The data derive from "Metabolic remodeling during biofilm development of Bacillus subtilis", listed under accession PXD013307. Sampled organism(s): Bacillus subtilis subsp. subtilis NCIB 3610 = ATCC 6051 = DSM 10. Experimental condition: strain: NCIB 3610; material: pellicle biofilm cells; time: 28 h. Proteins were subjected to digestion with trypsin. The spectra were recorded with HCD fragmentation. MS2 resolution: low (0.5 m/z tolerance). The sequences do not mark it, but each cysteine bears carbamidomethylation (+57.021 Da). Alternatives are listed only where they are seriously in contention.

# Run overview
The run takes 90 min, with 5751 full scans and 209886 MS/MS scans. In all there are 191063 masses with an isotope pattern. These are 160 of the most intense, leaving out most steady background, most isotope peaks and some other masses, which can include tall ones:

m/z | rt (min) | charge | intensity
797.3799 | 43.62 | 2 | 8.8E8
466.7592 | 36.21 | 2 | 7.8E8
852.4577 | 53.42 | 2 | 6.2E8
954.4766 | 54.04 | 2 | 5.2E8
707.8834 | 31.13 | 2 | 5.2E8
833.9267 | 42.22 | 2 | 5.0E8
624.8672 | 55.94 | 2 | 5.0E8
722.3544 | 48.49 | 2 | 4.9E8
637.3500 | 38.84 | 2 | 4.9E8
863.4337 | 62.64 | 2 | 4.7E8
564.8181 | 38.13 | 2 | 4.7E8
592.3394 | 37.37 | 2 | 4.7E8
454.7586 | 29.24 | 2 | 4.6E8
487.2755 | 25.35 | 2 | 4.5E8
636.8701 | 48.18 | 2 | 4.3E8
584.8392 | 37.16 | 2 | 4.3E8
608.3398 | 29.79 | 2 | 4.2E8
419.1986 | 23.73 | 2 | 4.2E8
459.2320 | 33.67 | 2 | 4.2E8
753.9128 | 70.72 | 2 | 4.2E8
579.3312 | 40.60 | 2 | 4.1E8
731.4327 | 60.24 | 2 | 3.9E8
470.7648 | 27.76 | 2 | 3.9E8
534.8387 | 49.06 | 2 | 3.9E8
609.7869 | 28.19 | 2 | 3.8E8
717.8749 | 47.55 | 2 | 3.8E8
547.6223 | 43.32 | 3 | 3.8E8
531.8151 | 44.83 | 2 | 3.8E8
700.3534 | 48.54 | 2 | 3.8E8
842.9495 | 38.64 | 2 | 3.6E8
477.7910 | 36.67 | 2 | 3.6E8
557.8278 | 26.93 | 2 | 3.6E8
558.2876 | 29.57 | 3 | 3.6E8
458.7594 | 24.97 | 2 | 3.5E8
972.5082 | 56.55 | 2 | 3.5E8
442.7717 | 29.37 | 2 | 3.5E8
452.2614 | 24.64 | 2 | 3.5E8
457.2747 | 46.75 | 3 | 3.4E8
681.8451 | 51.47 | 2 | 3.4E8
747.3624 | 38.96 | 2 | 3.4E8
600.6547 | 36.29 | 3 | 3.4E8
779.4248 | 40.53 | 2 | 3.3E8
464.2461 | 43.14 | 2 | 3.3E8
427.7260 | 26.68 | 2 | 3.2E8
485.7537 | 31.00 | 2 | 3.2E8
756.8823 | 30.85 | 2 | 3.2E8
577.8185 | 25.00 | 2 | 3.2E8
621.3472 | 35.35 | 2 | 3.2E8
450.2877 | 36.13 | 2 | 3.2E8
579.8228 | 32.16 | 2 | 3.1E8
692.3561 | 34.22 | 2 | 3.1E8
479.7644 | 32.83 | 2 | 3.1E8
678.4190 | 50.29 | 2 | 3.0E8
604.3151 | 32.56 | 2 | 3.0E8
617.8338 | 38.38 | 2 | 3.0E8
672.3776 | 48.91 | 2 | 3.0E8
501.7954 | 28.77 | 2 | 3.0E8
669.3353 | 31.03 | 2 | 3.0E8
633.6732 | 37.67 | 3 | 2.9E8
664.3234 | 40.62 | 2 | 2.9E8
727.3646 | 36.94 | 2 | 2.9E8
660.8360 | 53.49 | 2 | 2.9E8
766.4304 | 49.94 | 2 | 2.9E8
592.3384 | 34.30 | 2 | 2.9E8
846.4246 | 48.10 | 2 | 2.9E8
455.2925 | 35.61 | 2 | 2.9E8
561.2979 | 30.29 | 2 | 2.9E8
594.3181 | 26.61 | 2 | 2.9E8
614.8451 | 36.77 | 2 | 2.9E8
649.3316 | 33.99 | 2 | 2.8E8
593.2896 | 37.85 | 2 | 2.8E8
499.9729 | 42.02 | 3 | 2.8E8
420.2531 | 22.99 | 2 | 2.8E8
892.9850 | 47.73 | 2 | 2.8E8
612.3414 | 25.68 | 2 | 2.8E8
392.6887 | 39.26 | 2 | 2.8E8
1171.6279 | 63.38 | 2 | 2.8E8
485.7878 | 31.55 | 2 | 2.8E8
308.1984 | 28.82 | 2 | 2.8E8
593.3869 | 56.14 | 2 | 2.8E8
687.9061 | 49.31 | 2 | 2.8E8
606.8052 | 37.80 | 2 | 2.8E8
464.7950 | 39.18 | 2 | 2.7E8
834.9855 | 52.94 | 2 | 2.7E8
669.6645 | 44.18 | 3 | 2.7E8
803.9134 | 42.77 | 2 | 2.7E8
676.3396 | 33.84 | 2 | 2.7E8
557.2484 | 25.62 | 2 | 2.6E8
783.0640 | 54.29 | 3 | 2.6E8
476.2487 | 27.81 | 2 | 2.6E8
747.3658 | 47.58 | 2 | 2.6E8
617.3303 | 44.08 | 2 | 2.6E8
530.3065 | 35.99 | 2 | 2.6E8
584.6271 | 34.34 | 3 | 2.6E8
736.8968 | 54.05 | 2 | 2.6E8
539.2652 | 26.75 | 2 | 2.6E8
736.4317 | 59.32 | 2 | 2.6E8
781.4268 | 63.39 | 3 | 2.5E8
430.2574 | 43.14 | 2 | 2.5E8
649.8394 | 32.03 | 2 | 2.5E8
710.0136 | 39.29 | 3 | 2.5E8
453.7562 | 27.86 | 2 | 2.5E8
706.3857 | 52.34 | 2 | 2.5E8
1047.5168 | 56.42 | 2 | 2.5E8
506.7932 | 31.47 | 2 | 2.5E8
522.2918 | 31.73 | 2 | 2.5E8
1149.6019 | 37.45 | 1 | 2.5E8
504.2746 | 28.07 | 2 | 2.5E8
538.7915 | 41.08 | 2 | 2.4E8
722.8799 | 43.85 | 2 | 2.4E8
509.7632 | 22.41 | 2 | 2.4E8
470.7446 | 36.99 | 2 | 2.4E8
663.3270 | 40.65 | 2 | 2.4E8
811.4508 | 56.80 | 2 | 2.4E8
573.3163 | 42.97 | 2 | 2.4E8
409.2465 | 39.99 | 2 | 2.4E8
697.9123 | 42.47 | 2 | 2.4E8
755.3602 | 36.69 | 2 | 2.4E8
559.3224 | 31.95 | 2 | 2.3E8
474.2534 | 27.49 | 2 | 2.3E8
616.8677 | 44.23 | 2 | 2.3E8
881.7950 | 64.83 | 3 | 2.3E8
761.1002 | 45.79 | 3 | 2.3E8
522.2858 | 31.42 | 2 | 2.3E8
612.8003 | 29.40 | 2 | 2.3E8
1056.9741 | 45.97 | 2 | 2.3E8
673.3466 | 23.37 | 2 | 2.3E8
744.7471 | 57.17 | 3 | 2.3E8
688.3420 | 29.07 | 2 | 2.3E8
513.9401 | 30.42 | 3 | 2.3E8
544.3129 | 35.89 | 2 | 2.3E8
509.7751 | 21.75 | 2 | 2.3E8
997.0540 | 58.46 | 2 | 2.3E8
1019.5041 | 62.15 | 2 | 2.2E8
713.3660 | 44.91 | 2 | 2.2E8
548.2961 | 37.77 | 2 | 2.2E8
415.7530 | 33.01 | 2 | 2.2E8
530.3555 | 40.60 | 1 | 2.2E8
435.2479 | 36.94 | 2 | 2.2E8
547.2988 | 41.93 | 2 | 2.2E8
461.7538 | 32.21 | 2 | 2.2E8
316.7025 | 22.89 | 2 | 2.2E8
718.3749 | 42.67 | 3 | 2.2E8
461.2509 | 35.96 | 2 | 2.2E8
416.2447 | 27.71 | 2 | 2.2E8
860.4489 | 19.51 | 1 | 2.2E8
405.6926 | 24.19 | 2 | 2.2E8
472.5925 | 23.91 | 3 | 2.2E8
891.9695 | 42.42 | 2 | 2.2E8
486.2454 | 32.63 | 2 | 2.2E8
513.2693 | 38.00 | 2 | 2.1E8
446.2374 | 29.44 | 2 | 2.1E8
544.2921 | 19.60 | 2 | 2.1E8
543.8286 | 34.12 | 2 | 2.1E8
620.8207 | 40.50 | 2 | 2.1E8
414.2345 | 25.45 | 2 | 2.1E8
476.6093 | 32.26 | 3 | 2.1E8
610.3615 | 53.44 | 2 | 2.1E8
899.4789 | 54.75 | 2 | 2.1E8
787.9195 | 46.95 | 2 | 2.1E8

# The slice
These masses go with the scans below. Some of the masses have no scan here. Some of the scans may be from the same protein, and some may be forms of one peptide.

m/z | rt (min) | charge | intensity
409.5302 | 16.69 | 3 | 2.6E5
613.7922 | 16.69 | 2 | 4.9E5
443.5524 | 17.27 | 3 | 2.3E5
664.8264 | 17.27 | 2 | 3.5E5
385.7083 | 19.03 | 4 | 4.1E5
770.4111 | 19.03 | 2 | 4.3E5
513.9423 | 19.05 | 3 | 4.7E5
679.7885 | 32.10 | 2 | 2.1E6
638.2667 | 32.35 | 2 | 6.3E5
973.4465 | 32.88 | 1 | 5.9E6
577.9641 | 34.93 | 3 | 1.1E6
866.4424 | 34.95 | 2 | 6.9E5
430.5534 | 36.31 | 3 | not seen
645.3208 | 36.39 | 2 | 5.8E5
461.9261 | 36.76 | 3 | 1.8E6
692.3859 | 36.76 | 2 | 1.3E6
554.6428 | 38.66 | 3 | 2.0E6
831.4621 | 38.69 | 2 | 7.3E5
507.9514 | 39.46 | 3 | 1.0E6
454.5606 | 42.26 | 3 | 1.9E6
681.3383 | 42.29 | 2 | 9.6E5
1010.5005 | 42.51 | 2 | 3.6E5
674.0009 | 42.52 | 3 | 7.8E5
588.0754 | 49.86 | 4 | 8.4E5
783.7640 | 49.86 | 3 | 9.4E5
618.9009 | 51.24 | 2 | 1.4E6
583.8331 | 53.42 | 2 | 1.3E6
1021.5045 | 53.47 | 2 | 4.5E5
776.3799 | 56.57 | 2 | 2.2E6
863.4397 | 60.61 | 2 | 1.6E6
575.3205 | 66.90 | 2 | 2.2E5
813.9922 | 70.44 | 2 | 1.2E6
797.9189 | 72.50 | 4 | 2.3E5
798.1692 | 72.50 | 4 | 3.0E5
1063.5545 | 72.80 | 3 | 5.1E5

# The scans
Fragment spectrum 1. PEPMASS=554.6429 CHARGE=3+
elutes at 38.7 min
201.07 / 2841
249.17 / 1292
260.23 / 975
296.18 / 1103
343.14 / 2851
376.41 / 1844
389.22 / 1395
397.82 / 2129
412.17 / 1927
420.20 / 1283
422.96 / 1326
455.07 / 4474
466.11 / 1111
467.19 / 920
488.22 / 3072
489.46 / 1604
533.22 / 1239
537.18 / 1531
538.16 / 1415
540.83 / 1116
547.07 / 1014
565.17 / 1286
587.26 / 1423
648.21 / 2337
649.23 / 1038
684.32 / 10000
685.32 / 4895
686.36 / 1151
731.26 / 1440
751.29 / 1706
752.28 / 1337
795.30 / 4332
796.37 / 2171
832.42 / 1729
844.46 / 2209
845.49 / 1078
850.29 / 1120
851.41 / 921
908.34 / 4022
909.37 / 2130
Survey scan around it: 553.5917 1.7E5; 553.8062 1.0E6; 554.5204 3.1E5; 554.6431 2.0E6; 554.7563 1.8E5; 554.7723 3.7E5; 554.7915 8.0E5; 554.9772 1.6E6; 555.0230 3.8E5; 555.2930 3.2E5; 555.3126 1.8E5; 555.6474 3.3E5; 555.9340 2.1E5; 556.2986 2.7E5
Top candidate: LNHTVWVQPVVVDR (secure)
Peaks accounted for:
376.41 → b6²⁺
389.22 → y3
397.82 → y7-H2O²⁺
466.11 → b4
488.22 → y4
565.17 → b5
587.26 → y5
684.32 → y6
685.32 → y6+i
751.29 → b6
832.42 → b7-H2O
850.29 → b7

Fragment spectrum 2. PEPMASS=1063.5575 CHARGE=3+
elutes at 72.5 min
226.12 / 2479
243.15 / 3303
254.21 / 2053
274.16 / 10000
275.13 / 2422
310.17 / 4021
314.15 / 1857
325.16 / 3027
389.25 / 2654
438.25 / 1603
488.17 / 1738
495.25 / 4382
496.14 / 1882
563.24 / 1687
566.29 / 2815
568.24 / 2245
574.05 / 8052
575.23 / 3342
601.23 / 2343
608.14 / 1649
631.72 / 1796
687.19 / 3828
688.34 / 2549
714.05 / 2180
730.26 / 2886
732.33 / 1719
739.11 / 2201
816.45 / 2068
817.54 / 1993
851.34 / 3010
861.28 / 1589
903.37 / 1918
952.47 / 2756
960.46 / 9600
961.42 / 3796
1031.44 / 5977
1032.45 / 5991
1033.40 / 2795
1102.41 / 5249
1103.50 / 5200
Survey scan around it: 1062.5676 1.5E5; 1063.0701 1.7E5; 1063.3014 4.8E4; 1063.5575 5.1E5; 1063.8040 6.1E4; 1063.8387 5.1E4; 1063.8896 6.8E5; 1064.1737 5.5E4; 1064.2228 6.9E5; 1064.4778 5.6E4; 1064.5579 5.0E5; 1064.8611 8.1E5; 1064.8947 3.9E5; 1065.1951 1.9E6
Top candidate: GKPVLPGVAYLEMAYAAINQAAGSEIGQDVR (probable)
Peaks accounted for:
274.16 → y2
325.16 → b7²⁺
389.25 → y3
495.25 → b5
496.14 → b5+i
574.05 → y5
575.23 → y5+i
687.19 → y6
714.05 → b14²⁺
730.26 → b8-H2O
816.45 → y7
903.37 → y8
960.46 → y9
961.42 → y9+i
1031.44 → y10
1102.41 → y11

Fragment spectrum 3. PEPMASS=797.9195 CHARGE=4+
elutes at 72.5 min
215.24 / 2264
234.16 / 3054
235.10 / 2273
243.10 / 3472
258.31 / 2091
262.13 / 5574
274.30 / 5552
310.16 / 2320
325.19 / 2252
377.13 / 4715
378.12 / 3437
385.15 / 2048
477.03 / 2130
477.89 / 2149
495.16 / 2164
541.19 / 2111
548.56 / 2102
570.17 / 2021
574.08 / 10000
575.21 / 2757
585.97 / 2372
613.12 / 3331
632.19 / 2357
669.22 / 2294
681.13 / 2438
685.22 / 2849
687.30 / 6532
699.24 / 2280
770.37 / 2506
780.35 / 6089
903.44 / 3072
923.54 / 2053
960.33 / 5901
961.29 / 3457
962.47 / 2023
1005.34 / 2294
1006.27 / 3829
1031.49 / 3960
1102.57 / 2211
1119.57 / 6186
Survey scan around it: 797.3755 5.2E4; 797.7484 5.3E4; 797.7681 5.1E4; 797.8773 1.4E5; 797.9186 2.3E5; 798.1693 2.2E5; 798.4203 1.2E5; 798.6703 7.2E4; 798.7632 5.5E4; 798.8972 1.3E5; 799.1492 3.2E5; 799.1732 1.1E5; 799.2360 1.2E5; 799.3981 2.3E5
Same neutral mass as scan 2, in a different charge state and at about the same time. Recurring here: scan 2's b7²⁺, y2, y5, y6, y8, y9, y10 and y11.
Top candidate: GKPVLPGVAYLEMAYAAINQAAGSEIGQDVR (probable)
Peaks accounted for:
274.30 → y2
325.19 → b7²⁺
495.16 → b5
548.56 → b11²⁺
574.08 → y5
575.21 → y5+i
613.12 → b12²⁺
632.19 → b7-NH3
687.30 → y6
903.44 → y8
960.33 → y9
961.29 → y9+i
1031.49 → y10
1102.57 → y11

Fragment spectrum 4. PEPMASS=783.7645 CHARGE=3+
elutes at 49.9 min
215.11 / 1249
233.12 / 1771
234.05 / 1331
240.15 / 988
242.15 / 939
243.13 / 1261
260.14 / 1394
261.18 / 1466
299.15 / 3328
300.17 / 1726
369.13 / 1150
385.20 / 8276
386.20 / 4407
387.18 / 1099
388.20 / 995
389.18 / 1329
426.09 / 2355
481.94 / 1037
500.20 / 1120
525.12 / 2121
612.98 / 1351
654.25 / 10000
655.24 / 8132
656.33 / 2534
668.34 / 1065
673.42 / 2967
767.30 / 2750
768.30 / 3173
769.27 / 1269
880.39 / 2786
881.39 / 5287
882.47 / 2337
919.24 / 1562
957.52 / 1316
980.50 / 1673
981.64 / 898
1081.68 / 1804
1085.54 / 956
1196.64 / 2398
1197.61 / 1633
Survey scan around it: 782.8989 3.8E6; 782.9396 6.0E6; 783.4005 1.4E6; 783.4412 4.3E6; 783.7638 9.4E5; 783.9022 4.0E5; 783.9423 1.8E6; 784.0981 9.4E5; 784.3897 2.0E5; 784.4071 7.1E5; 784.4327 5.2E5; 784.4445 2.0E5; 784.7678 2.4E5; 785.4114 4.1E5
Top candidate: LTAQVIEIEKPEEMIDLHLK (probable)
Peaks accounted for:
215.11 → b2
242.15 → y2-H2O
243.13 → y2-NH3
260.14 → y2
612.98 → y10²⁺
919.24 → y15²⁺
980.50 → b9-NH3 or y8-H2O

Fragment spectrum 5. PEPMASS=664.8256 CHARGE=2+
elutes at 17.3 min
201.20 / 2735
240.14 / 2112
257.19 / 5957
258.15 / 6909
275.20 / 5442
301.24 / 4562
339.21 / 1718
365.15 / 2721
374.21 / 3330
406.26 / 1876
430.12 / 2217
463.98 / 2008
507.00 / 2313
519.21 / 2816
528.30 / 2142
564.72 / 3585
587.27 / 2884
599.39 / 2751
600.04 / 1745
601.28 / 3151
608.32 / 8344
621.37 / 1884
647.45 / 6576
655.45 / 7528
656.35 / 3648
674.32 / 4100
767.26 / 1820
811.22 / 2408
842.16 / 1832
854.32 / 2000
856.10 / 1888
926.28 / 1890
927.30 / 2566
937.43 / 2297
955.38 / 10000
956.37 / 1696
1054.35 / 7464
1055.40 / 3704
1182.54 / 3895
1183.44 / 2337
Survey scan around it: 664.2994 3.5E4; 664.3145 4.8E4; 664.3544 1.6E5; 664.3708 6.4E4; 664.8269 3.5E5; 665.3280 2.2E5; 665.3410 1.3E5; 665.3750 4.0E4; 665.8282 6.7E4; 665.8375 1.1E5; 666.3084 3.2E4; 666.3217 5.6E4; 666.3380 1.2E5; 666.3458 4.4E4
Top candidate: LSDSDHSGGVVQK (secure)
Peaks accounted for:
201.20 → b2
257.19 → y2-H2O
275.20 → y2
374.21 → y3
406.26 → y8²⁺
463.98 → y9²⁺
564.72 → y11²⁺
587.27 → y6
599.39 → y12-H2O²⁺
608.32 → y12²⁺
674.32 → y7
811.22 → y8
856.10 → b9
926.28 → y9
927.30 → a10
937.43 → b10-H2O
955.38 → b10
956.37 → b10+i
1054.35 → b11
1055.40 → b11+i
1182.54 → b12
1183.44 → b12+i

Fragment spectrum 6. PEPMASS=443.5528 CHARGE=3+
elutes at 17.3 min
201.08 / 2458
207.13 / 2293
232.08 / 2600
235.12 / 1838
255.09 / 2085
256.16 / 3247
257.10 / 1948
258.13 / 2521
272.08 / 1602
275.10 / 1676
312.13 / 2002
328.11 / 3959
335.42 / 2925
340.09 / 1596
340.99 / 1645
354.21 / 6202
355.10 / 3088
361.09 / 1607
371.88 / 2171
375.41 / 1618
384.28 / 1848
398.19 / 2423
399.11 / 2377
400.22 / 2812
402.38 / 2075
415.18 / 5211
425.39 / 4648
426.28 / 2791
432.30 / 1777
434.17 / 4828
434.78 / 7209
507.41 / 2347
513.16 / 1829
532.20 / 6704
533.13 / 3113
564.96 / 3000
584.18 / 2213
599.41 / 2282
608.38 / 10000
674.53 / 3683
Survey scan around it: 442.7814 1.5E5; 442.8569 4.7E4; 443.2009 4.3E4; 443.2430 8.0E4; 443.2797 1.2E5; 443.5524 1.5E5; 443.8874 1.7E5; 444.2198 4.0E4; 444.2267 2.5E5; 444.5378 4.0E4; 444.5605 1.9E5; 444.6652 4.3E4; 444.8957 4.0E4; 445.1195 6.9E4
The same neutral mass as scan 5, at another charge and at about the same time. Recurring here: scan 5's b2, y2, y7, y11²⁺ and y12²⁺.
Top candidate: LSDSDHSGGVVQK (secure)
Peaks accounted for:
201.08 → b2
258.13 → y2-NH3
275.10 → y2
328.11 → b6²⁺
371.88 → b7²⁺
400.22 → b8²⁺
507.41 → y10²⁺
564.96 → y11²⁺
608.38 → y12²⁺
674.53 → y7

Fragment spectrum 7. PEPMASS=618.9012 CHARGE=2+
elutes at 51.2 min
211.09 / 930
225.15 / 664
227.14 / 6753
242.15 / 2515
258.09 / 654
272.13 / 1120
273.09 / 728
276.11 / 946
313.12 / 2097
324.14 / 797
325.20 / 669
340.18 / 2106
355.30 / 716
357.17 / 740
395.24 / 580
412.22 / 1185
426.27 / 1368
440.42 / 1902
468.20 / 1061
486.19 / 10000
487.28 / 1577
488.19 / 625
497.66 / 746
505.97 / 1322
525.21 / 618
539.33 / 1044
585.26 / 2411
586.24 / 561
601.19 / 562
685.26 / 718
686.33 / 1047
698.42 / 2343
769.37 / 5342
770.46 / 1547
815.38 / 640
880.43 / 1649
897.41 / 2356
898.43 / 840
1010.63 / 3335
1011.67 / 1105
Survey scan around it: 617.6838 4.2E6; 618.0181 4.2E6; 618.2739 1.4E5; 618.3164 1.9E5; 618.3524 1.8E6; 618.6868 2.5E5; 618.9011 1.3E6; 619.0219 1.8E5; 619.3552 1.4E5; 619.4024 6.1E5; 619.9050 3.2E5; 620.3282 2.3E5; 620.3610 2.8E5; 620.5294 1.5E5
Top candidate: IIIQAIVPLEK (secure)
Peaks accounted for:
227.14 → b2
258.09 → y2-H2O
276.11 → y2
340.18 → b3
468.20 → b4
486.19 → y4
487.28 → y4+i
505.97 → y9²⁺
539.33 → b5
585.26 → y5
586.24 → y5+i
698.42 → y6
769.37 → y7
770.46 → y7+i
880.43 → y8-NH3
897.41 → y8
898.43 → y8+i
1010.63 → y9
1011.67 → y9+i

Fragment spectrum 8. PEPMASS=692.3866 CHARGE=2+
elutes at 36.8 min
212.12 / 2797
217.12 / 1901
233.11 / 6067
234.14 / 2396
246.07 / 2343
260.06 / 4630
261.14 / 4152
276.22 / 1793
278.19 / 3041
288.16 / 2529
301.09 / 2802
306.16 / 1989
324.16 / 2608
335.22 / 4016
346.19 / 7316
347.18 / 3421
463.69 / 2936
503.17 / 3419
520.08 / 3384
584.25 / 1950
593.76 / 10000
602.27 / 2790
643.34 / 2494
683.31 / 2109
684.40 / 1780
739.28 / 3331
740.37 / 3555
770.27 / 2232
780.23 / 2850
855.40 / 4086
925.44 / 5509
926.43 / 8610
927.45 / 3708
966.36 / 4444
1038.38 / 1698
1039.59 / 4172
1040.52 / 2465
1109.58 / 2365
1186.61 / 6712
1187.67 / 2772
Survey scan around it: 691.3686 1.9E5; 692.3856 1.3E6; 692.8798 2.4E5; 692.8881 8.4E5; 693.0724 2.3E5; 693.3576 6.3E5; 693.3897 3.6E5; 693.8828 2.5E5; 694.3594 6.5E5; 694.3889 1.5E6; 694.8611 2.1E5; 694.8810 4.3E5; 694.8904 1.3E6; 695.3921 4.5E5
Top candidate: VVFIADHVNELK (secure)
Peaks accounted for:
260.06 → y2
346.19 → b3
463.69 → y8²⁺
503.17 → y4
520.08 → y9²⁺
584.25 → y5-H2O or y10-H2O²⁺
593.76 → y10²⁺
602.27 → y5
643.34 → y11²⁺
683.31 → precursor-H2O²⁺
739.28 → y6
925.44 → y8
1038.38 → y9

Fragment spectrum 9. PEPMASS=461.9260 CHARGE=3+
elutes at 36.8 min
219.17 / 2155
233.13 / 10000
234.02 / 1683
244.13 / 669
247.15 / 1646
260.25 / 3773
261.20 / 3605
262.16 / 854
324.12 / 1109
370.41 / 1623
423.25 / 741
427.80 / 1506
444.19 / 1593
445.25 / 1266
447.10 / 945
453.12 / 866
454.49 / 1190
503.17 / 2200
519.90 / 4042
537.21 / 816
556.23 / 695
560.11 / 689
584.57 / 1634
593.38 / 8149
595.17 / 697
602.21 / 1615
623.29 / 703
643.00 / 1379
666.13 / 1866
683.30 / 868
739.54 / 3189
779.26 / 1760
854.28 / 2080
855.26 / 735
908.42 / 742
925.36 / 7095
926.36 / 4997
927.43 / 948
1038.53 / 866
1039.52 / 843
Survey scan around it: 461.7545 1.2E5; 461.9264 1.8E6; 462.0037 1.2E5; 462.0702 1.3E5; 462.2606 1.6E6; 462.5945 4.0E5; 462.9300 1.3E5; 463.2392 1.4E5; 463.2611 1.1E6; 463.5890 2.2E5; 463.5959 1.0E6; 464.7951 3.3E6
The same neutral mass as scan 8, at another charge and at about the same time. Recurring here: scan 8's y2, y4, y5, y8, y9, y9²⁺, y10²⁺ and y11²⁺.
Top candidate: VVFIADHVNELK (secure)
Peaks accounted for:
247.15 → y6³⁺
260.25 → y2
370.41 → y6²⁺
427.80 → y7²⁺
503.17 → y4
519.90 → y9²⁺
593.38 → y10²⁺
602.21 → y5
643.00 → y11²⁺
854.28 → y7
855.26 → y7+i
908.42 → y8-NH3
925.36 → y8
926.36 → y8+i
1038.53 → y9

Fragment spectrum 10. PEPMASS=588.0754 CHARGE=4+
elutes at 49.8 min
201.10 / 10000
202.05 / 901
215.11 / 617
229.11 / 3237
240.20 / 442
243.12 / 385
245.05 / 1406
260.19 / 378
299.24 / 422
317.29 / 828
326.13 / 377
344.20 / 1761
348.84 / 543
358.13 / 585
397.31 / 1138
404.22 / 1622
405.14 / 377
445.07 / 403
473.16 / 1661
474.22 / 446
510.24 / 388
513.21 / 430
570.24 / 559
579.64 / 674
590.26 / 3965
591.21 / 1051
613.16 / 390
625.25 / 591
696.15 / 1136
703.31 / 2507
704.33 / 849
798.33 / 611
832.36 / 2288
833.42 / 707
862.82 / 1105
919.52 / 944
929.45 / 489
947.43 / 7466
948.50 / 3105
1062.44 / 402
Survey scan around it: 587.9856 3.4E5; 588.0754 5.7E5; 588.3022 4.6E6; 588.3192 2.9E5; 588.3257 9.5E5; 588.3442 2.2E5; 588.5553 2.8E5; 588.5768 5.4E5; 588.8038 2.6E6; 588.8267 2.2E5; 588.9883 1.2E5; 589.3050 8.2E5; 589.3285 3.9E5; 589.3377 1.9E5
Top candidate: LTAQVIEIEKPEEMIDLHLK (probable)
Peaks accounted for:
215.11 → b2
243.12 → y2-NH3
260.19 → y2
397.31 → y3
510.24 → y4
513.21 → b5
625.25 → y5
862.82 → y14²⁺ or b15²⁺

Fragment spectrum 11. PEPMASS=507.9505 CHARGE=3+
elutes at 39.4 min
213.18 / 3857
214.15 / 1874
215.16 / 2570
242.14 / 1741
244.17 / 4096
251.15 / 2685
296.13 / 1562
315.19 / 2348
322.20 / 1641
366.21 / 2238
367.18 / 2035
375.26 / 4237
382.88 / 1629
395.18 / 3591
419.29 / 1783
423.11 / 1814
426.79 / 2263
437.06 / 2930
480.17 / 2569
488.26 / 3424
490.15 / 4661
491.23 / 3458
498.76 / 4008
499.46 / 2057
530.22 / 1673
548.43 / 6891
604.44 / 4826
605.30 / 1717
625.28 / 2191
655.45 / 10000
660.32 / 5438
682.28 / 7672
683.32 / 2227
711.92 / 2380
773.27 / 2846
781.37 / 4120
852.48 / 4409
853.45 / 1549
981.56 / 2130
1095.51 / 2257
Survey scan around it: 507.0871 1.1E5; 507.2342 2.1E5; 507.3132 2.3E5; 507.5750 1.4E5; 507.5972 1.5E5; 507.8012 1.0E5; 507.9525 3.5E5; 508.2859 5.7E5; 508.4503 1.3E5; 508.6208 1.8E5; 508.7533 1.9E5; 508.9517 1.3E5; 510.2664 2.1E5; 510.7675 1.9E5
Top candidate: VITLNEAVGHIAER (secure)
Peaks accounted for:
213.18 → b2
296.13 → b3-H2O
366.21 → y10³⁺
375.26 → y3
426.79 → y8²⁺
488.26 → y4
548.43 → y10²⁺
625.28 → y5
655.45 → y12²⁺
682.28 → y6
683.32 → y6+i
711.92 → y13²⁺
781.37 → y7
852.48 → y8
853.45 → y8+i
981.56 → y9
1095.51 → y10

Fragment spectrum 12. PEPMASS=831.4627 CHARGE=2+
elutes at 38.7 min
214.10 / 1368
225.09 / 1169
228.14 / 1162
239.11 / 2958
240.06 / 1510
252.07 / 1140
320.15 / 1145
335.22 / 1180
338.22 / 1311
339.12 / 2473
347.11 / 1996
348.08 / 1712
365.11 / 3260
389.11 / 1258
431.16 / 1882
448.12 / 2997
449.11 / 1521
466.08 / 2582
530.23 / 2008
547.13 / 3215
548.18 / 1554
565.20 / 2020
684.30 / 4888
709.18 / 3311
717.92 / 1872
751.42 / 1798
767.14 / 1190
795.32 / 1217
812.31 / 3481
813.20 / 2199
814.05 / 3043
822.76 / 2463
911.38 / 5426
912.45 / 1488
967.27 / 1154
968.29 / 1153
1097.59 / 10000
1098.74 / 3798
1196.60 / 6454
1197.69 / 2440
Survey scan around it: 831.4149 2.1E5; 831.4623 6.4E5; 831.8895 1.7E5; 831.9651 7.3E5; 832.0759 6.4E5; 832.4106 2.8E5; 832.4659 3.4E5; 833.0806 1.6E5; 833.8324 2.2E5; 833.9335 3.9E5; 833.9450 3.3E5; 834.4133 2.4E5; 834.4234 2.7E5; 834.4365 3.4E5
Same neutral mass as scan 1, at another charge and at about the same time. Shared peaks include that scan's b4, b5, b6, y3 and y6.
Top candidate: LNHTVWVQPVVVDR (secure)
Peaks accounted for:
228.14 → b2
347.11 → b3-H2O
365.11 → b3
389.11 → y3
448.12 → b4-H2O
466.08 → b4
547.13 → b5-H2O
565.20 → b5
684.30 → y6
717.92 → y12²⁺
751.42 → b6
795.32 → y7-NH3
812.31 → y7
813.20 → y7+i
911.38 → y8
912.45 → y8+i
1097.59 → y9
1098.74 → y9+i
1196.60 → y10
1197.69 → y10+i

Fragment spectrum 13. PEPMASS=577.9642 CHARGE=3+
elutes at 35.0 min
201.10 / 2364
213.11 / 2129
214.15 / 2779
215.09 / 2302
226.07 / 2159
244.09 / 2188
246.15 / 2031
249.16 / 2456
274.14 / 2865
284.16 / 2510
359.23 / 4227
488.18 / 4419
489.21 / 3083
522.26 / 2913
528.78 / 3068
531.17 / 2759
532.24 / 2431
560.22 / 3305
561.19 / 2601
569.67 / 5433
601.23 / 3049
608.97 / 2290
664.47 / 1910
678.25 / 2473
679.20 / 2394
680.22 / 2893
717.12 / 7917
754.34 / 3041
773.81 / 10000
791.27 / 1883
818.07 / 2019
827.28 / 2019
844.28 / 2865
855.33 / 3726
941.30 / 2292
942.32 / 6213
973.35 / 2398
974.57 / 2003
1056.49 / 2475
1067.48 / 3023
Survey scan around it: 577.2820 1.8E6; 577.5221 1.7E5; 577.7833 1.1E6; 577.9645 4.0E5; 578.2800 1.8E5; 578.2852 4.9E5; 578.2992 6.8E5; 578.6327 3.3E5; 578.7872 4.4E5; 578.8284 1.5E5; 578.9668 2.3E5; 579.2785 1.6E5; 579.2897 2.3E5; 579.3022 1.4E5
Top candidate: SVLSEDKENELEALR (secure)
Peaks accounted for:
359.23 → y3
488.18 → y4
601.23 → y5
608.97 → y10²⁺
664.47 → y11-H2O²⁺
678.25 → b12-H2O²⁺
717.12 → y12²⁺
773.81 → y13²⁺
827.28 → y7-NH3
844.28 → y7
973.35 → y8

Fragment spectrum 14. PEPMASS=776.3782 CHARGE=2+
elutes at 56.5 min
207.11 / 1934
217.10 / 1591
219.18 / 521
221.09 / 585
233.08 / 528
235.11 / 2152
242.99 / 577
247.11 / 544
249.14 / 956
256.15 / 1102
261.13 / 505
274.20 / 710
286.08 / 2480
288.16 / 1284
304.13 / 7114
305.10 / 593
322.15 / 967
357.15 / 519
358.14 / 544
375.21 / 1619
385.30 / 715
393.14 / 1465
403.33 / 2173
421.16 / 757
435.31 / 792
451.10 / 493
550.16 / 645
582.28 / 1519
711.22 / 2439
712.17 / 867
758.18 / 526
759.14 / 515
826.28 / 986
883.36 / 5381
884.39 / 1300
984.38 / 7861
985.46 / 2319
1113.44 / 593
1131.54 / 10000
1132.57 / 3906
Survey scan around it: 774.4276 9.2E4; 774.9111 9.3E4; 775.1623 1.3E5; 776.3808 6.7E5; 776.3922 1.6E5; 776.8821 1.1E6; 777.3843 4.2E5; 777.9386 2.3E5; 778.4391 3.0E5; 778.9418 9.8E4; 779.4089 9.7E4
Top candidate: FSSVFTGDEFFLR (secure)
Peaks accounted for:
207.11 → a2
217.10 → b2-H2O
235.11 → b2
288.16 → y2
304.13 → b3-H2O
322.15 → b3
393.14 → a4
421.16 → b4
435.31 → y3
550.16 → b5-H2O
582.28 → y4
711.22 → y5
712.17 → y5+i
826.28 → y6
883.36 → y7
884.39 → y7+i
984.38 → y8
985.46 → y8+i
1113.44 → y9-H2O
1131.54 → y9
1132.57 → y9+i

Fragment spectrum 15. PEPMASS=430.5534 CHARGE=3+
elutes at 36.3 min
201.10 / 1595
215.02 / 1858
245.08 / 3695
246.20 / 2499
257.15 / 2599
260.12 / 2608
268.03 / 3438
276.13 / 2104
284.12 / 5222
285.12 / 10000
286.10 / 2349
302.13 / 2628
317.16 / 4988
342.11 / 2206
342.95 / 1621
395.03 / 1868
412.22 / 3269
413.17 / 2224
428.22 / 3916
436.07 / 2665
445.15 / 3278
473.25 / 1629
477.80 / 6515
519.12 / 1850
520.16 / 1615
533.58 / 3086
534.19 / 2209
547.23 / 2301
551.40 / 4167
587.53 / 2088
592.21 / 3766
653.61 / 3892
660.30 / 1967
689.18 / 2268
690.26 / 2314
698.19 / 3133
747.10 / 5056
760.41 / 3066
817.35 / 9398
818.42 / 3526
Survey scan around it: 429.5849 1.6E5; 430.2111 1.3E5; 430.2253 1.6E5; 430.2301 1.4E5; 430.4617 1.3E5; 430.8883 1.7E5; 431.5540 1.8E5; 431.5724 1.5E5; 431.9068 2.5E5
Top candidate: GMFHGPAFQGIK (secure)
Peaks accounted for:
260.12 → y2
317.16 → y3
445.15 → y4
473.25 → b4
477.80 → y9²⁺
551.40 → y10²⁺
592.21 → y5
698.19 → b7
760.41 → y7
817.35 → y8
818.42 → y8+i

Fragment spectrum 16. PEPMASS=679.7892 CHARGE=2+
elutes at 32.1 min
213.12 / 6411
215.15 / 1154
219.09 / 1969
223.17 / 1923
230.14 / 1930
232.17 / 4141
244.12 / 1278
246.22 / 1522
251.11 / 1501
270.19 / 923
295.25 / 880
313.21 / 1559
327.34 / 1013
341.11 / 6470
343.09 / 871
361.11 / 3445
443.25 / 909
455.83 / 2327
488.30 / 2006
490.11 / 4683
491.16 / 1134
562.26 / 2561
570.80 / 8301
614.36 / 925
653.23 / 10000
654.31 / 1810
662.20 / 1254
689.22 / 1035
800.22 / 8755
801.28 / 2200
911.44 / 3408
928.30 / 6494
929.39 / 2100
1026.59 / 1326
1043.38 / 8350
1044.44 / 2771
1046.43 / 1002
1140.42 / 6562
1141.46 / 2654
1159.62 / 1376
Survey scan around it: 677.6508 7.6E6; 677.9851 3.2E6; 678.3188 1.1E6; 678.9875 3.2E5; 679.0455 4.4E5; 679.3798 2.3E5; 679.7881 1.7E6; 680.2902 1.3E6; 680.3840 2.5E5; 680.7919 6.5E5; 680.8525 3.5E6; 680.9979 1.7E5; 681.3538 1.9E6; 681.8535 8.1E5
Top candidate: MSPDQFYEEGR (secure)
Peaks accounted for:
215.15 → y2-NH3
219.09 → b2
232.17 → y2
327.34 → y5²⁺
343.09 → y3-H2O
361.11 → y3
455.83 → y7-H2O²⁺
490.11 → y4
491.16 → y4+i
570.80 → y9²⁺
614.36 → y10²⁺
653.23 → y5
654.31 → y5+i
689.22 → b6-NH3
800.22 → y6
801.28 → y6+i
928.30 → y7
929.39 → y7+i
1043.38 → y8
1044.44 → y8+i
1140.42 → y9
1141.46 → y9+i

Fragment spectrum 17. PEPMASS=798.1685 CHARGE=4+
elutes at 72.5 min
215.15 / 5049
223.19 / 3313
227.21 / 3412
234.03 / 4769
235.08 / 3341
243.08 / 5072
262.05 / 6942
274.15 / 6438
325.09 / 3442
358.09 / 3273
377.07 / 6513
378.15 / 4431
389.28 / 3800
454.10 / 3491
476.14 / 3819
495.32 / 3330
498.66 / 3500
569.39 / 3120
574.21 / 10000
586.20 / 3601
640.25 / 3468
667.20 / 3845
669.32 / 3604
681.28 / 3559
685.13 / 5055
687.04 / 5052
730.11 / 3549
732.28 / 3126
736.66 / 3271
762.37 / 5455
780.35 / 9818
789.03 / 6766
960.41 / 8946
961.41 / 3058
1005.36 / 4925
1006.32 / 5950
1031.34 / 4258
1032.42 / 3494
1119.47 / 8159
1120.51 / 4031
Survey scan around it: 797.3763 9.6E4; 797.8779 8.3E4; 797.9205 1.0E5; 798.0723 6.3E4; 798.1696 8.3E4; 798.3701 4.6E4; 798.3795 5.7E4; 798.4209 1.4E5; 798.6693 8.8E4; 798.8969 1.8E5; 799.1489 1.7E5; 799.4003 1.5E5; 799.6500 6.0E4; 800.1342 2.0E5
Top candidate: GKPVLPGVAYLEMAYAAINQAAGSEIGQDVR at M+1 (probable)
Peaks accounted for:
274.15 → y2
389.28 → y3
495.32 → b5
574.21 → y5
960.41 → y9
961.41 → y9+i
1031.34 → y10
1032.42 → y10+i

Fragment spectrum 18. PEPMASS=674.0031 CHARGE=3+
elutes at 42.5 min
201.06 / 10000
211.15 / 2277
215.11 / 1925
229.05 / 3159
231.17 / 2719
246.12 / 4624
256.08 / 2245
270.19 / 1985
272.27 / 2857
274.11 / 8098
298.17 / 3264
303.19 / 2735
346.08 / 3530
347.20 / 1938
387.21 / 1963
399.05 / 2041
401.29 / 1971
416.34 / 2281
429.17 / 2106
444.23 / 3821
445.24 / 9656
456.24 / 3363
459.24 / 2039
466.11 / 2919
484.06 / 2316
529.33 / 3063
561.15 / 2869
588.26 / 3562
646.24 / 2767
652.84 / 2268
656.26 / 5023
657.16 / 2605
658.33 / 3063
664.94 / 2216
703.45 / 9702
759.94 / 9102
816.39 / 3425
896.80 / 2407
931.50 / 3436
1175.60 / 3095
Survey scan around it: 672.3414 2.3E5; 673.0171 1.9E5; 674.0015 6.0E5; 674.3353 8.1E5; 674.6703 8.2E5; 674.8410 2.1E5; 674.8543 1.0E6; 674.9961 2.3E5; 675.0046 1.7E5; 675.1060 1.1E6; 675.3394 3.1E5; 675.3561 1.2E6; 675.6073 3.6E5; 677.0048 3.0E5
Top candidate: EVSWLTEDEDSAELIRK (secure)
Peaks accounted for:
201.06 → a2
211.15 → b2-H2O
229.05 → b2
303.19 → y2
416.34 → y3
466.11 → y8²⁺
529.33 → y4
588.26 → y10²⁺
646.24 → b11²⁺
652.84 → y11²⁺
658.33 → y5
703.45 → y12²⁺
759.94 → y13²⁺
816.39 → y7
896.80 → y15²⁺
931.50 → y8
1175.60 → y10

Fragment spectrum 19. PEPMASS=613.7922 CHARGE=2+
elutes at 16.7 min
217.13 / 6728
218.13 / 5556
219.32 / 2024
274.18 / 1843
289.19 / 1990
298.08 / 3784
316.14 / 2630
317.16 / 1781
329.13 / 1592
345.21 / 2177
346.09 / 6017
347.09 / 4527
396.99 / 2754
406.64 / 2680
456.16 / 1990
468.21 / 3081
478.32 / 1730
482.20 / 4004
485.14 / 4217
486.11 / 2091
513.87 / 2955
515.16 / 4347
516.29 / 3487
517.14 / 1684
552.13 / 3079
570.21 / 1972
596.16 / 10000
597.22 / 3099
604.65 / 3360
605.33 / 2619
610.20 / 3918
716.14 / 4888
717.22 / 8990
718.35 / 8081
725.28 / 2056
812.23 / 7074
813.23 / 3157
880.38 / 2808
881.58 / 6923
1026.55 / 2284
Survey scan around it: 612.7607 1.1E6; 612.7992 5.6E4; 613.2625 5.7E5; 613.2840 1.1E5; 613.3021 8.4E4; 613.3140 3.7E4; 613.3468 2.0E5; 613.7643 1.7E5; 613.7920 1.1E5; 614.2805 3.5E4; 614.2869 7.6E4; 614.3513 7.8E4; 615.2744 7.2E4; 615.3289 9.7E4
Top candidate: EADVSDQHAVR (secure)
Peaks accounted for:
274.18 → y2
298.08 → b3-H2O
316.14 → b3
345.21 → y3
396.99 → b4-H2O
406.64 → y7²⁺
456.16 → y8²⁺
482.20 → y4
513.87 → y9²⁺
604.65 → precursor-H2O²⁺
610.20 → y5
725.28 → y6
812.23 → y7
813.23 → y7+i
1026.55 → y9

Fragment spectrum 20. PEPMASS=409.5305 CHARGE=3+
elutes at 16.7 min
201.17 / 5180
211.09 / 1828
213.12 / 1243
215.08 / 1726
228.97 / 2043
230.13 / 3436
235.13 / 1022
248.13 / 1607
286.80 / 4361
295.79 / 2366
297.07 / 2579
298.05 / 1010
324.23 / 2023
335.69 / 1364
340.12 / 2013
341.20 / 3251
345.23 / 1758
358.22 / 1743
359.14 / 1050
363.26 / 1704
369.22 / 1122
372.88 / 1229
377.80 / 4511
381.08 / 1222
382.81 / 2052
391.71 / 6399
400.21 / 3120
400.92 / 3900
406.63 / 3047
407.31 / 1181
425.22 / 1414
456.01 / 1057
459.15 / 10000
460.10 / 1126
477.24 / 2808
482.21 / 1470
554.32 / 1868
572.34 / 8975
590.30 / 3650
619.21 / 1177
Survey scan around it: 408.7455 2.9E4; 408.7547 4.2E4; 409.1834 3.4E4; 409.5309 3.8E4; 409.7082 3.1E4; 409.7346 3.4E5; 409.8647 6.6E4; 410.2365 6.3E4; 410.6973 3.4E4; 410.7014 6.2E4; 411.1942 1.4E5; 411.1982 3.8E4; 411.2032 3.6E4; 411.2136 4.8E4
Same neutral mass as scan 19, at another charge and at about the same time. Recurring here: that scan's y3, y4 and y7²⁺.
Top candidate: EADVSDQHAVR (probable)
Peaks accounted for:
201.17 → b2
345.23 → y3
363.26 → y6²⁺
406.63 → y7²⁺
477.24 → b9²⁺
482.21 → y4

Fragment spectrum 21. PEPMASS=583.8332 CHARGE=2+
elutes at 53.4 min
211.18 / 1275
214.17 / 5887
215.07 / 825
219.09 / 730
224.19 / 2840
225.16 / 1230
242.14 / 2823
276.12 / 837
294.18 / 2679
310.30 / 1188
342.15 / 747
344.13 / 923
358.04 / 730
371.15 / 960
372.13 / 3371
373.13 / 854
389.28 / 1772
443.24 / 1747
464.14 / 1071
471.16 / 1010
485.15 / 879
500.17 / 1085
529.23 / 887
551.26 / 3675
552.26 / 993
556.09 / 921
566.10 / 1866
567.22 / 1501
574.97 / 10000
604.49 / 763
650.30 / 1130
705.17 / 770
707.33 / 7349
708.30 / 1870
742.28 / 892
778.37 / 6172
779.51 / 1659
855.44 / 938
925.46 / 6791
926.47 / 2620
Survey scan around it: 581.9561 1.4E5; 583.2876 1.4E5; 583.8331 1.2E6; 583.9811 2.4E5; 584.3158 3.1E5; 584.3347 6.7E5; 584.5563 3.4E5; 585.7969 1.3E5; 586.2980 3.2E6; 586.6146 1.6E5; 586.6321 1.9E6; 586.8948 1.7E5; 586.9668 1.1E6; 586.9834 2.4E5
Top candidate: QLFAGVSGLFK (secure)
Peaks accounted for:
214.17 → a2
242.14 → b2
276.12 → y2-H2O or y5²⁺
294.18 → y2
371.15 → b3-H2O
372.13 → b3-NH3
373.13 → b3-NH3+i
389.28 → b3 or y3-H2O
443.24 → b4-NH3
464.14 → y4
500.17 → b5-NH3
551.26 → y5
552.26 → y5+i
574.97 → precursor-H2O²⁺
650.30 → y6
707.33 → y7
708.30 → y7+i
742.28 → b8-H2O
778.37 → y8
779.51 → y8+i
855.44 → b9-H2O
925.46 → y9
926.47 → y9+i

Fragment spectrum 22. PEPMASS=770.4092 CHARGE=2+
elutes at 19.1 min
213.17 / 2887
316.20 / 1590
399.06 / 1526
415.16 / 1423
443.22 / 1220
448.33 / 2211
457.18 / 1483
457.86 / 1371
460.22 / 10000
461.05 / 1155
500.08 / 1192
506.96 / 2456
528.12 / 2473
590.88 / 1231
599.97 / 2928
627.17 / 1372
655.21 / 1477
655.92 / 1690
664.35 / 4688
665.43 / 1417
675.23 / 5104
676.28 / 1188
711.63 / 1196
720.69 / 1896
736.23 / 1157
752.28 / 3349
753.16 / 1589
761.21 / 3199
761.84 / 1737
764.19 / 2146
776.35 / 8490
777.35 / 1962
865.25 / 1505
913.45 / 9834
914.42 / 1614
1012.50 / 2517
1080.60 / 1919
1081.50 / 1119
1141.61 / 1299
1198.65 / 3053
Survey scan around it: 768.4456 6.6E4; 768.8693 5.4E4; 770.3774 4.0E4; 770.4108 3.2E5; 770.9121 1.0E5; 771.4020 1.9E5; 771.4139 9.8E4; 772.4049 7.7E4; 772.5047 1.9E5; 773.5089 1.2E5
Top candidate: VLEGEVHTSKPSTR (secure)
Peaks accounted for:
213.17 → b2
399.06 → b4
443.22 → y4-NH3
457.18 → y8²⁺
460.22 → y4
461.05 → y4+i
500.08 → a5
506.96 → y9²⁺
528.12 → b5
590.88 → y11-H2O²⁺
599.97 → y11²⁺
627.17 → b6
664.35 → y12²⁺
675.23 → y6
676.28 → y6+i
761.21 → precursor-H2O²⁺
764.19 → b7
776.35 → y7
777.35 → y7+i
865.25 → b8
913.45 → y8
914.42 → y8+i
1012.50 → y9
1080.60 → b10
1081.50 → b10+i
1141.61 → y10
1198.65 → y11

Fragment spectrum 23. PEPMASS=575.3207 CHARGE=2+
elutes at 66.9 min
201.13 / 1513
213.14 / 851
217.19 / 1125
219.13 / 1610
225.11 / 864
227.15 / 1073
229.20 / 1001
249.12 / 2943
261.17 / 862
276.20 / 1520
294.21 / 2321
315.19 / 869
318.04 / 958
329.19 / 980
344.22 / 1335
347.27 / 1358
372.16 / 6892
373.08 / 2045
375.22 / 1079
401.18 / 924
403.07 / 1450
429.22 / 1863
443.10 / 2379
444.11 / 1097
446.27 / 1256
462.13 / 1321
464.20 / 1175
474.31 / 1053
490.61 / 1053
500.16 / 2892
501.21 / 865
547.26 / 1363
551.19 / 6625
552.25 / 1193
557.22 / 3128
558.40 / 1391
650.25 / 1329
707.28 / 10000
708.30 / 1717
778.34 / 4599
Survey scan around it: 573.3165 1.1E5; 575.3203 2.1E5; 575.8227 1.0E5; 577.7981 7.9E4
Compared with scan 21, the neutral mass is about 17.03 Da lighter. Recurring here: that scan's y2, y4, y5, y6, y7 and y8. Shifted by that mass: that scan's b2 to 225.11.
Top candidate: (pyro)-QLFAGVSGLFK (secure)
Peaks accounted for:
225.11 → b2
294.21 → y2
372.16 → b3
373.08 → b3+i
443.10 → b4
446.27 → y4-H2O
464.20 → y4
500.16 → b5
501.21 → b5+i
551.19 → y5
552.25 → y5+i
650.25 → y6
707.28 → y7
708.30 → y7+i
778.34 → y8

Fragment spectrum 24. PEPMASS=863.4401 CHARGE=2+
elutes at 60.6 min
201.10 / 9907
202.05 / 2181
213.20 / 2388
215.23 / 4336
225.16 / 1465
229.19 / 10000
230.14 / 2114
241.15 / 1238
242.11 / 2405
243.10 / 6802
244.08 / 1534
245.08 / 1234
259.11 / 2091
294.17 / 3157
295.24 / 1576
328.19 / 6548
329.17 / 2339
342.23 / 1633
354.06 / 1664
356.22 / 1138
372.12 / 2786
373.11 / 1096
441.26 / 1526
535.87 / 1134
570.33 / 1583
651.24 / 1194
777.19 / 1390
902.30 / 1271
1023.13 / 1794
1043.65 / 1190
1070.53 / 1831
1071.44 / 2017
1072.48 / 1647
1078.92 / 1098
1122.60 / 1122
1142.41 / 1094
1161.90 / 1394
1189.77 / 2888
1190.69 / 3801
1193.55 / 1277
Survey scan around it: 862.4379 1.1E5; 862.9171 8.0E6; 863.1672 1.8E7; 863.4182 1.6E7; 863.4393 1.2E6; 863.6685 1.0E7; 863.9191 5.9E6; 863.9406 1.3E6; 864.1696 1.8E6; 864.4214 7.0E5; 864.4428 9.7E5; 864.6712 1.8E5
Top candidate: LQEYAEDILAYLER (uncertain) / ANGEVLATKATEQHEK (outside chance)
Fragments explained for the leading candidate:
225.16 → b2-NH3
242.11 → b2
354.06 → b3-NH3
651.24 → y5

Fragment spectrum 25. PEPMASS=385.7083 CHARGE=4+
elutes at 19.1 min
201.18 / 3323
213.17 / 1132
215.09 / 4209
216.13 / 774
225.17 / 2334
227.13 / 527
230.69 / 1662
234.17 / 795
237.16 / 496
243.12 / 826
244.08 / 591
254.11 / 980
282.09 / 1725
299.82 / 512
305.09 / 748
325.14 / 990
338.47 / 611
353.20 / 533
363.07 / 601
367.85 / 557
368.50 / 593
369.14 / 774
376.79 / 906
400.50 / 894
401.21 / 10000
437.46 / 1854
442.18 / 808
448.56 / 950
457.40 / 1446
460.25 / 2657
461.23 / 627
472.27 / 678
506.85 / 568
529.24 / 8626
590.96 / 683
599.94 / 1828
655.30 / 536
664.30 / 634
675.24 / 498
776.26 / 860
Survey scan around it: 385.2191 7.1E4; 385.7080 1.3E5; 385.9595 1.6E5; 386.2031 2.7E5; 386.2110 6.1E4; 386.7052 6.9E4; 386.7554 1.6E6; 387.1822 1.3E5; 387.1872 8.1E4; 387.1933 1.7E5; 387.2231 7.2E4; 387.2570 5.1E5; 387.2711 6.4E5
The same neutral mass as scan 22, at another charge and at about the same time. Recurring here: that scan's b2, y4, y6, y7, y8²⁺, y9²⁺, y11²⁺ and y12²⁺.
Top candidate: VLEGEVHTSKPSTR (secure)
Peaks accounted for:
213.17 → b2
230.69 → y4²⁺
363.07 → y3
400.50 → y11³⁺
442.18 → y4-H2O
457.40 → y8²⁺
460.25 → y4
461.23 → y4+i
506.85 → y9²⁺
599.94 → y11²⁺
664.30 → y12²⁺
675.24 → y6
776.26 → y7

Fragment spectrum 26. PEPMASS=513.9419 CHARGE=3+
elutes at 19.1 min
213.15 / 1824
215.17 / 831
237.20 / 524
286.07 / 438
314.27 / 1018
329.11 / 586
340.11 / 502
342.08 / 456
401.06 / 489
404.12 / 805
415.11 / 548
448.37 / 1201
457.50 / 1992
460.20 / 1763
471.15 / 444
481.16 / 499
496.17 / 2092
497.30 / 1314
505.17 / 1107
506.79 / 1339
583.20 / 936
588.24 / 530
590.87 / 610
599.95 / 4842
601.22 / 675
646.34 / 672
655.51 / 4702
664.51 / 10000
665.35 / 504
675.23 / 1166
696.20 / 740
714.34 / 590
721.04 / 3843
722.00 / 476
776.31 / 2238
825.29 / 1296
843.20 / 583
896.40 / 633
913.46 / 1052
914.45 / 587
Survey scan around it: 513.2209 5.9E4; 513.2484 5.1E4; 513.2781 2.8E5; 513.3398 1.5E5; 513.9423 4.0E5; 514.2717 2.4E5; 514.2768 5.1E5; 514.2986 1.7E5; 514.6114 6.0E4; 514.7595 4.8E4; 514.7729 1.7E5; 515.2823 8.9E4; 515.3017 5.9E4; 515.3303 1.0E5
Same neutral mass as scan 22, in a different charge state and at about the same time. Recurring here: scan 22's y4, y6, y7, y8, y8²⁺, y9²⁺, y11²⁺ and y12²⁺.
Top candidate: VLEGEVHTSKPSTR (secure)
Peaks accounted for:
213.15 → b2
314.27 → b6²⁺ or a3
342.08 → b3
448.37 → y8-H2O²⁺
457.50 → y8²⁺
460.20 → y4
506.79 → y9²⁺
588.24 → y5
590.87 → y11-H2O²⁺
599.95 → y11²⁺
655.51 → y12-H2O²⁺
664.51 → y12²⁺
675.23 → y6
721.04 → y13²⁺
776.31 → y7
896.40 → y8-NH3
913.46 → y8
914.45 → y8+i

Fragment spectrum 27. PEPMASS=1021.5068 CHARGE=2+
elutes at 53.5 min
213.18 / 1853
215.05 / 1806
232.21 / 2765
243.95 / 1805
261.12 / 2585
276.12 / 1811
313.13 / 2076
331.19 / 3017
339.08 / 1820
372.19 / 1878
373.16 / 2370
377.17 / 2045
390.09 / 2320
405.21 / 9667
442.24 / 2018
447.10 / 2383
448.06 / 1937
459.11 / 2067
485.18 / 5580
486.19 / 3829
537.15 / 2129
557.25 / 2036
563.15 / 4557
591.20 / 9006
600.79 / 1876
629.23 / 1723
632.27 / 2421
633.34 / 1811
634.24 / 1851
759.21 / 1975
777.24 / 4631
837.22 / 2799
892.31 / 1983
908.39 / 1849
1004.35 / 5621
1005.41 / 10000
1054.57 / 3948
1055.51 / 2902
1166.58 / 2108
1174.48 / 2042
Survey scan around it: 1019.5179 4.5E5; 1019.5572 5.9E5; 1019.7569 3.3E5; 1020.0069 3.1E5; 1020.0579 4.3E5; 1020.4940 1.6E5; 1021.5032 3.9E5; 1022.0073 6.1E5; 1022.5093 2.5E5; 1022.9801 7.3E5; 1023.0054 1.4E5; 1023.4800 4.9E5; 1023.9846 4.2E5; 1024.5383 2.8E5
Top candidate: GFENSQLPDFAYTLQVGR (probable)
Peaks accounted for:
215.05 → y2-NH3
232.21 → y2
313.13 → y3-H2O
331.19 → y3
442.24 → y4-NH3
459.11 → y4
759.21 → b7-NH3
1054.57 → y9
1055.51 → y9+i

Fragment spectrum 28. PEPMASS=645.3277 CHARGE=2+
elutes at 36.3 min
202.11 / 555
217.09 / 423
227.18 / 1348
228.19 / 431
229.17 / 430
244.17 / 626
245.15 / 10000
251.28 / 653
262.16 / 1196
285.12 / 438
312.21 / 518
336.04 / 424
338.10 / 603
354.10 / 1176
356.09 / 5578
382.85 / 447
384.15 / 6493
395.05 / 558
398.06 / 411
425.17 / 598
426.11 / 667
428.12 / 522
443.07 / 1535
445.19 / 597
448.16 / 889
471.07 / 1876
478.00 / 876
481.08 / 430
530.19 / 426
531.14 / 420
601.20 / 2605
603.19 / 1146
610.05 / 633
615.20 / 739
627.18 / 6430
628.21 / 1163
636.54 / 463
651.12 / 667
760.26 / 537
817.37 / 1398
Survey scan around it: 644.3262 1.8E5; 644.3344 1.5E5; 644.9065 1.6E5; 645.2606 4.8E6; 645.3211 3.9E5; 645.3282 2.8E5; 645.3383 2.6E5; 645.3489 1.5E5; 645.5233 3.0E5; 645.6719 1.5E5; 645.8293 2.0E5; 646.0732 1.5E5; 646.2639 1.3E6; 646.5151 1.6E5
Same neutral mass as scan 15, at another charge and at about the same time. Shared peaks include that scan's y7, y8 and y9²⁺.
Top candidate: GMFHGPAFQGIK (probable)
Peaks accounted for:
336.04 → b3
428.12 → y4-NH3
478.00 → y9²⁺
530.19 → b5
627.18 → b6
628.21 → b6+i
760.26 → y7
817.37 → y8

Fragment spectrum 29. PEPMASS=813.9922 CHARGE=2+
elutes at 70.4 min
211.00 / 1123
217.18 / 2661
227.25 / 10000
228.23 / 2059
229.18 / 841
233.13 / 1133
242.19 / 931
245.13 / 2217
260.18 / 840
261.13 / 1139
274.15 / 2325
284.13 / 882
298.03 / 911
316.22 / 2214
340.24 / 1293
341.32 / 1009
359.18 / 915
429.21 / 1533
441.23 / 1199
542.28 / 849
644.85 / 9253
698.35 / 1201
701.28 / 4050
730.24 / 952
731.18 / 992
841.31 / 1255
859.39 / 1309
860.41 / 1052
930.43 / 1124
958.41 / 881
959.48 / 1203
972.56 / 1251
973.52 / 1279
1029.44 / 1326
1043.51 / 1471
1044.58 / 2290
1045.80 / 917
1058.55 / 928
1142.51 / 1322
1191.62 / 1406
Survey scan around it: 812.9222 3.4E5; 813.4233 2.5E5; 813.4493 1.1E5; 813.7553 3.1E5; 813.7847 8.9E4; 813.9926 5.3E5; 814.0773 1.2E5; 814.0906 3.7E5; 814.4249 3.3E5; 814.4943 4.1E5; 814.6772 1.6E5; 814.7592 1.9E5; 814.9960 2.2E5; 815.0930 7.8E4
Top candidate: LILPFALEELEVIK (secure)
Peaks accounted for:
227.25 → b2
242.19 → y2-H2O
260.18 → y2
340.24 → b3
359.18 → y3
644.85 → y11²⁺
701.28 → y12²⁺
730.24 → y6
859.39 → y7
972.56 → y8
1043.51 → y9

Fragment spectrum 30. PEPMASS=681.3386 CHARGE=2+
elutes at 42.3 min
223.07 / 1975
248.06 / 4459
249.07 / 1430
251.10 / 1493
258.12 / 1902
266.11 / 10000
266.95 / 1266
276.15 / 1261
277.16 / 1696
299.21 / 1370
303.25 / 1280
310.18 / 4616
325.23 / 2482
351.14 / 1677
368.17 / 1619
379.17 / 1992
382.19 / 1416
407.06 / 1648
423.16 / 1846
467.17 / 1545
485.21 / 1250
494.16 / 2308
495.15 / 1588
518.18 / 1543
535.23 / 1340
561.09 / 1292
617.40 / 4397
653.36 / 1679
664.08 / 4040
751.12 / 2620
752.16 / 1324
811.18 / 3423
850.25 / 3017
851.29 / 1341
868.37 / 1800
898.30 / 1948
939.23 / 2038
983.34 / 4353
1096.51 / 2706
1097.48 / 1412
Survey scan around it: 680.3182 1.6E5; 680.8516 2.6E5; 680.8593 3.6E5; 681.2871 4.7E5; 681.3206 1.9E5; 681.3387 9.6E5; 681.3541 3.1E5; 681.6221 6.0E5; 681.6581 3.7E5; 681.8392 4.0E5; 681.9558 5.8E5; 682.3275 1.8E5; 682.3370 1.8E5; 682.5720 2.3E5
Top candidate: GAHIDWMQLYK (secure)
Peaks accounted for:
248.06 → b3-H2O
266.11 → b3
310.18 → y2
351.14 → a4
379.17 → b4
423.16 → y3
494.16 → b5
617.40 → y9²⁺
811.18 → b7
868.37 → y6
939.23 → b8
983.34 → y7
1096.51 → y8
1097.48 → y8+i

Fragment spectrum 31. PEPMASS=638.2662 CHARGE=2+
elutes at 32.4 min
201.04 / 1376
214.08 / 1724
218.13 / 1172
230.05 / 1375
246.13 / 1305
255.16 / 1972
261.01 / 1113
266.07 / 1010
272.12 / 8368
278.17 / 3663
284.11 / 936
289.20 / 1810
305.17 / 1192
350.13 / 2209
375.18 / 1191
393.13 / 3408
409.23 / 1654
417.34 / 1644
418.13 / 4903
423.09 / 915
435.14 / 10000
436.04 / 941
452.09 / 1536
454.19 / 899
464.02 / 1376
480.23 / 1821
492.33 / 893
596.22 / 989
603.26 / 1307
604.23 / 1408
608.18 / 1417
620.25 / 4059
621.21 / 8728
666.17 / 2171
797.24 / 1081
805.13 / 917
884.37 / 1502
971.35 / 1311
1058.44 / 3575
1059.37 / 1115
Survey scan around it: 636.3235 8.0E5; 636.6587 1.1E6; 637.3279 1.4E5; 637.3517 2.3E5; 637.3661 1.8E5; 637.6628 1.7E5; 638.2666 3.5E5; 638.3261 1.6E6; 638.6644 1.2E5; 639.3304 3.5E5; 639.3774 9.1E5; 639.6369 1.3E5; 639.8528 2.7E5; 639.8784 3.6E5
Top candidate: GCSSSMWAYAR (probable)
Peaks accounted for:
201.04 → b2-NH3
218.13 → b2
246.13 → y2
305.17 → b3
409.23 → y3
480.23 → y4
666.17 → y5
797.24 → y6
884.37 → y7
971.35 → y8
1058.44 → y9
1059.37 → y9+i

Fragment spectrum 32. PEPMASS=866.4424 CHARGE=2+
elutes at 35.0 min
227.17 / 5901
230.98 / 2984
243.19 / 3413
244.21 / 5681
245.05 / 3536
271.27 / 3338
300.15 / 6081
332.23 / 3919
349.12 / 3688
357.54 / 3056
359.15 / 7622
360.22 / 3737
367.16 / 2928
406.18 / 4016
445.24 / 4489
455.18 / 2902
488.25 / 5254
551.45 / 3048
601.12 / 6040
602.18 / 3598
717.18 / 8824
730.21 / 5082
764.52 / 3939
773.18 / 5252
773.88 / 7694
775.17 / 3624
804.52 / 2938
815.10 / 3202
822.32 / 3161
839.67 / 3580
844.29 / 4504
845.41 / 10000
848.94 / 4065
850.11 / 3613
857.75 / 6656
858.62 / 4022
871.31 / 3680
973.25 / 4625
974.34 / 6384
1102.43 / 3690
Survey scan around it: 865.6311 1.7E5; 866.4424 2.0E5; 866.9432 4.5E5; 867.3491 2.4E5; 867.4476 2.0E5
Same neutral mass as scan 13, at another charge and at about the same time. Recurring here: that scan's y3, y4, y5, y7 and y8.
Top candidate: SVLSEDKENELEALR (secure)
Peaks accounted for:
300.15 → b3
359.15 → y3
488.25 → y4
551.45 → y9²⁺
601.12 → y5
730.21 → y6
773.18 → y13²⁺
844.29 → y7
973.25 → y8

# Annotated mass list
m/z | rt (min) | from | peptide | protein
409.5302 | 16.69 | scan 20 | EADVSDQHAVR | pksJ
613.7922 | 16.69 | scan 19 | EADVSDQHAVR | pksJ
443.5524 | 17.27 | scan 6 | LSDSDHSGGVVQK | pksJ
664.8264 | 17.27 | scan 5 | LSDSDHSGGVVQK | pksJ
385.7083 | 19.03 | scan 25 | VLEGEVHTSKPSTR | pksJ
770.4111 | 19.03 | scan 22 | VLEGEVHTSKPSTR | pksJ
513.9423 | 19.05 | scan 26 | VLEGEVHTSKPSTR | pksJ
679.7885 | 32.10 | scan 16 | MSPDQFYEEGR | pksJ
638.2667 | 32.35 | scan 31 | GCSSSMWAYAR | pksJ
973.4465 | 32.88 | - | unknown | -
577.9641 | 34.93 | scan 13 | SVLSEDKENELEALR | pksJ
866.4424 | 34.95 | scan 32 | SVLSEDKENELEALR | pksJ
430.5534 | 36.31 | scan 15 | GMFHGPAFQGIK | pksJ
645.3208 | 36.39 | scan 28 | GMFHGPAFQGIK | pksJ
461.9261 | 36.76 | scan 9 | VVFIADHVNELK | pksJ
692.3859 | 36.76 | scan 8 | VVFIADHVNELK | pksJ
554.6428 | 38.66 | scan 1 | LNHTVWVQPVVVDR | pksJ
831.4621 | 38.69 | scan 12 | LNHTVWVQPVVVDR | pksJ
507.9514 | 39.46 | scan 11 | VITLNEAVGHIAER | pksJ
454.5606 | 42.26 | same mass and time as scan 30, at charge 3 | GAHIDWMQLYK | pksJ
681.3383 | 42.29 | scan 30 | GAHIDWMQLYK | pksJ
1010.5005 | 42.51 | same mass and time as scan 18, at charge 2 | EVSWLTEDEDSAELIRK | pksJ
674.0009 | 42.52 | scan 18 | EVSWLTEDEDSAELIRK | pksJ
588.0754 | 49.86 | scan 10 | LTAQVIEIEKPEEMIDLHLK | pksJ
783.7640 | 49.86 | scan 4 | LTAQVIEIEKPEEMIDLHLK | pksJ
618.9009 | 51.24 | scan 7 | IIIQAIVPLEK | pksJ
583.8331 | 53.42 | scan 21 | QLFAGVSGLFK | pksJ
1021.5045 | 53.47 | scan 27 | GFENSQLPDFAYTLQVGR | pksJ
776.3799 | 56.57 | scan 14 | FSSVFTGDEFFLR | pksJ
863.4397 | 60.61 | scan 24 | LQEYAEDILAYLER (uncertain) | pksJ, if the peptide is right
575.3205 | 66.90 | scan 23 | (pyro)-QLFAGVSGLFK | pksJ
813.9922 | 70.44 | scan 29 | LILPFALEELEVIK | pksJ
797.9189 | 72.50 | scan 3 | GKPVLPGVAYLEMAYAAINQAAGSEIGQDVR | pksJ
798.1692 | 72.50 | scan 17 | GKPVLPGVAYLEMAYAAINQAAGSEIGQDVR at M+1 | pksJ
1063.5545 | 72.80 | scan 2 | GKPVLPGVAYLEMAYAAINQAAGSEIGQDVR | pksJ

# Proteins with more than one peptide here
- Scans 1, 2, 3, 4, 5, 6, 7, 8, 9, 10, 11, 12, 13, 14, 15, 16, 17, 18, 19, 20, 21, 22, 23, 25, 26, 27, 28, 29, 30, 31 and 32: 19 peptides of Polyketide synthase PksJ (pksJ, P40806). These scans cover residues 2227-2244, 2251-2262, 2288-2304, 2321-2331, 2389-2401, 2407-2437, 2440-2453, 2517-2527, 2530-2541, 2594-2631, 2654-2667, 2718-2731, 2755-2765, 2768-2778, 2787-2806, 2884-2898 and 2908-2918 of its 5043 residues. Scan 24 may belong here too.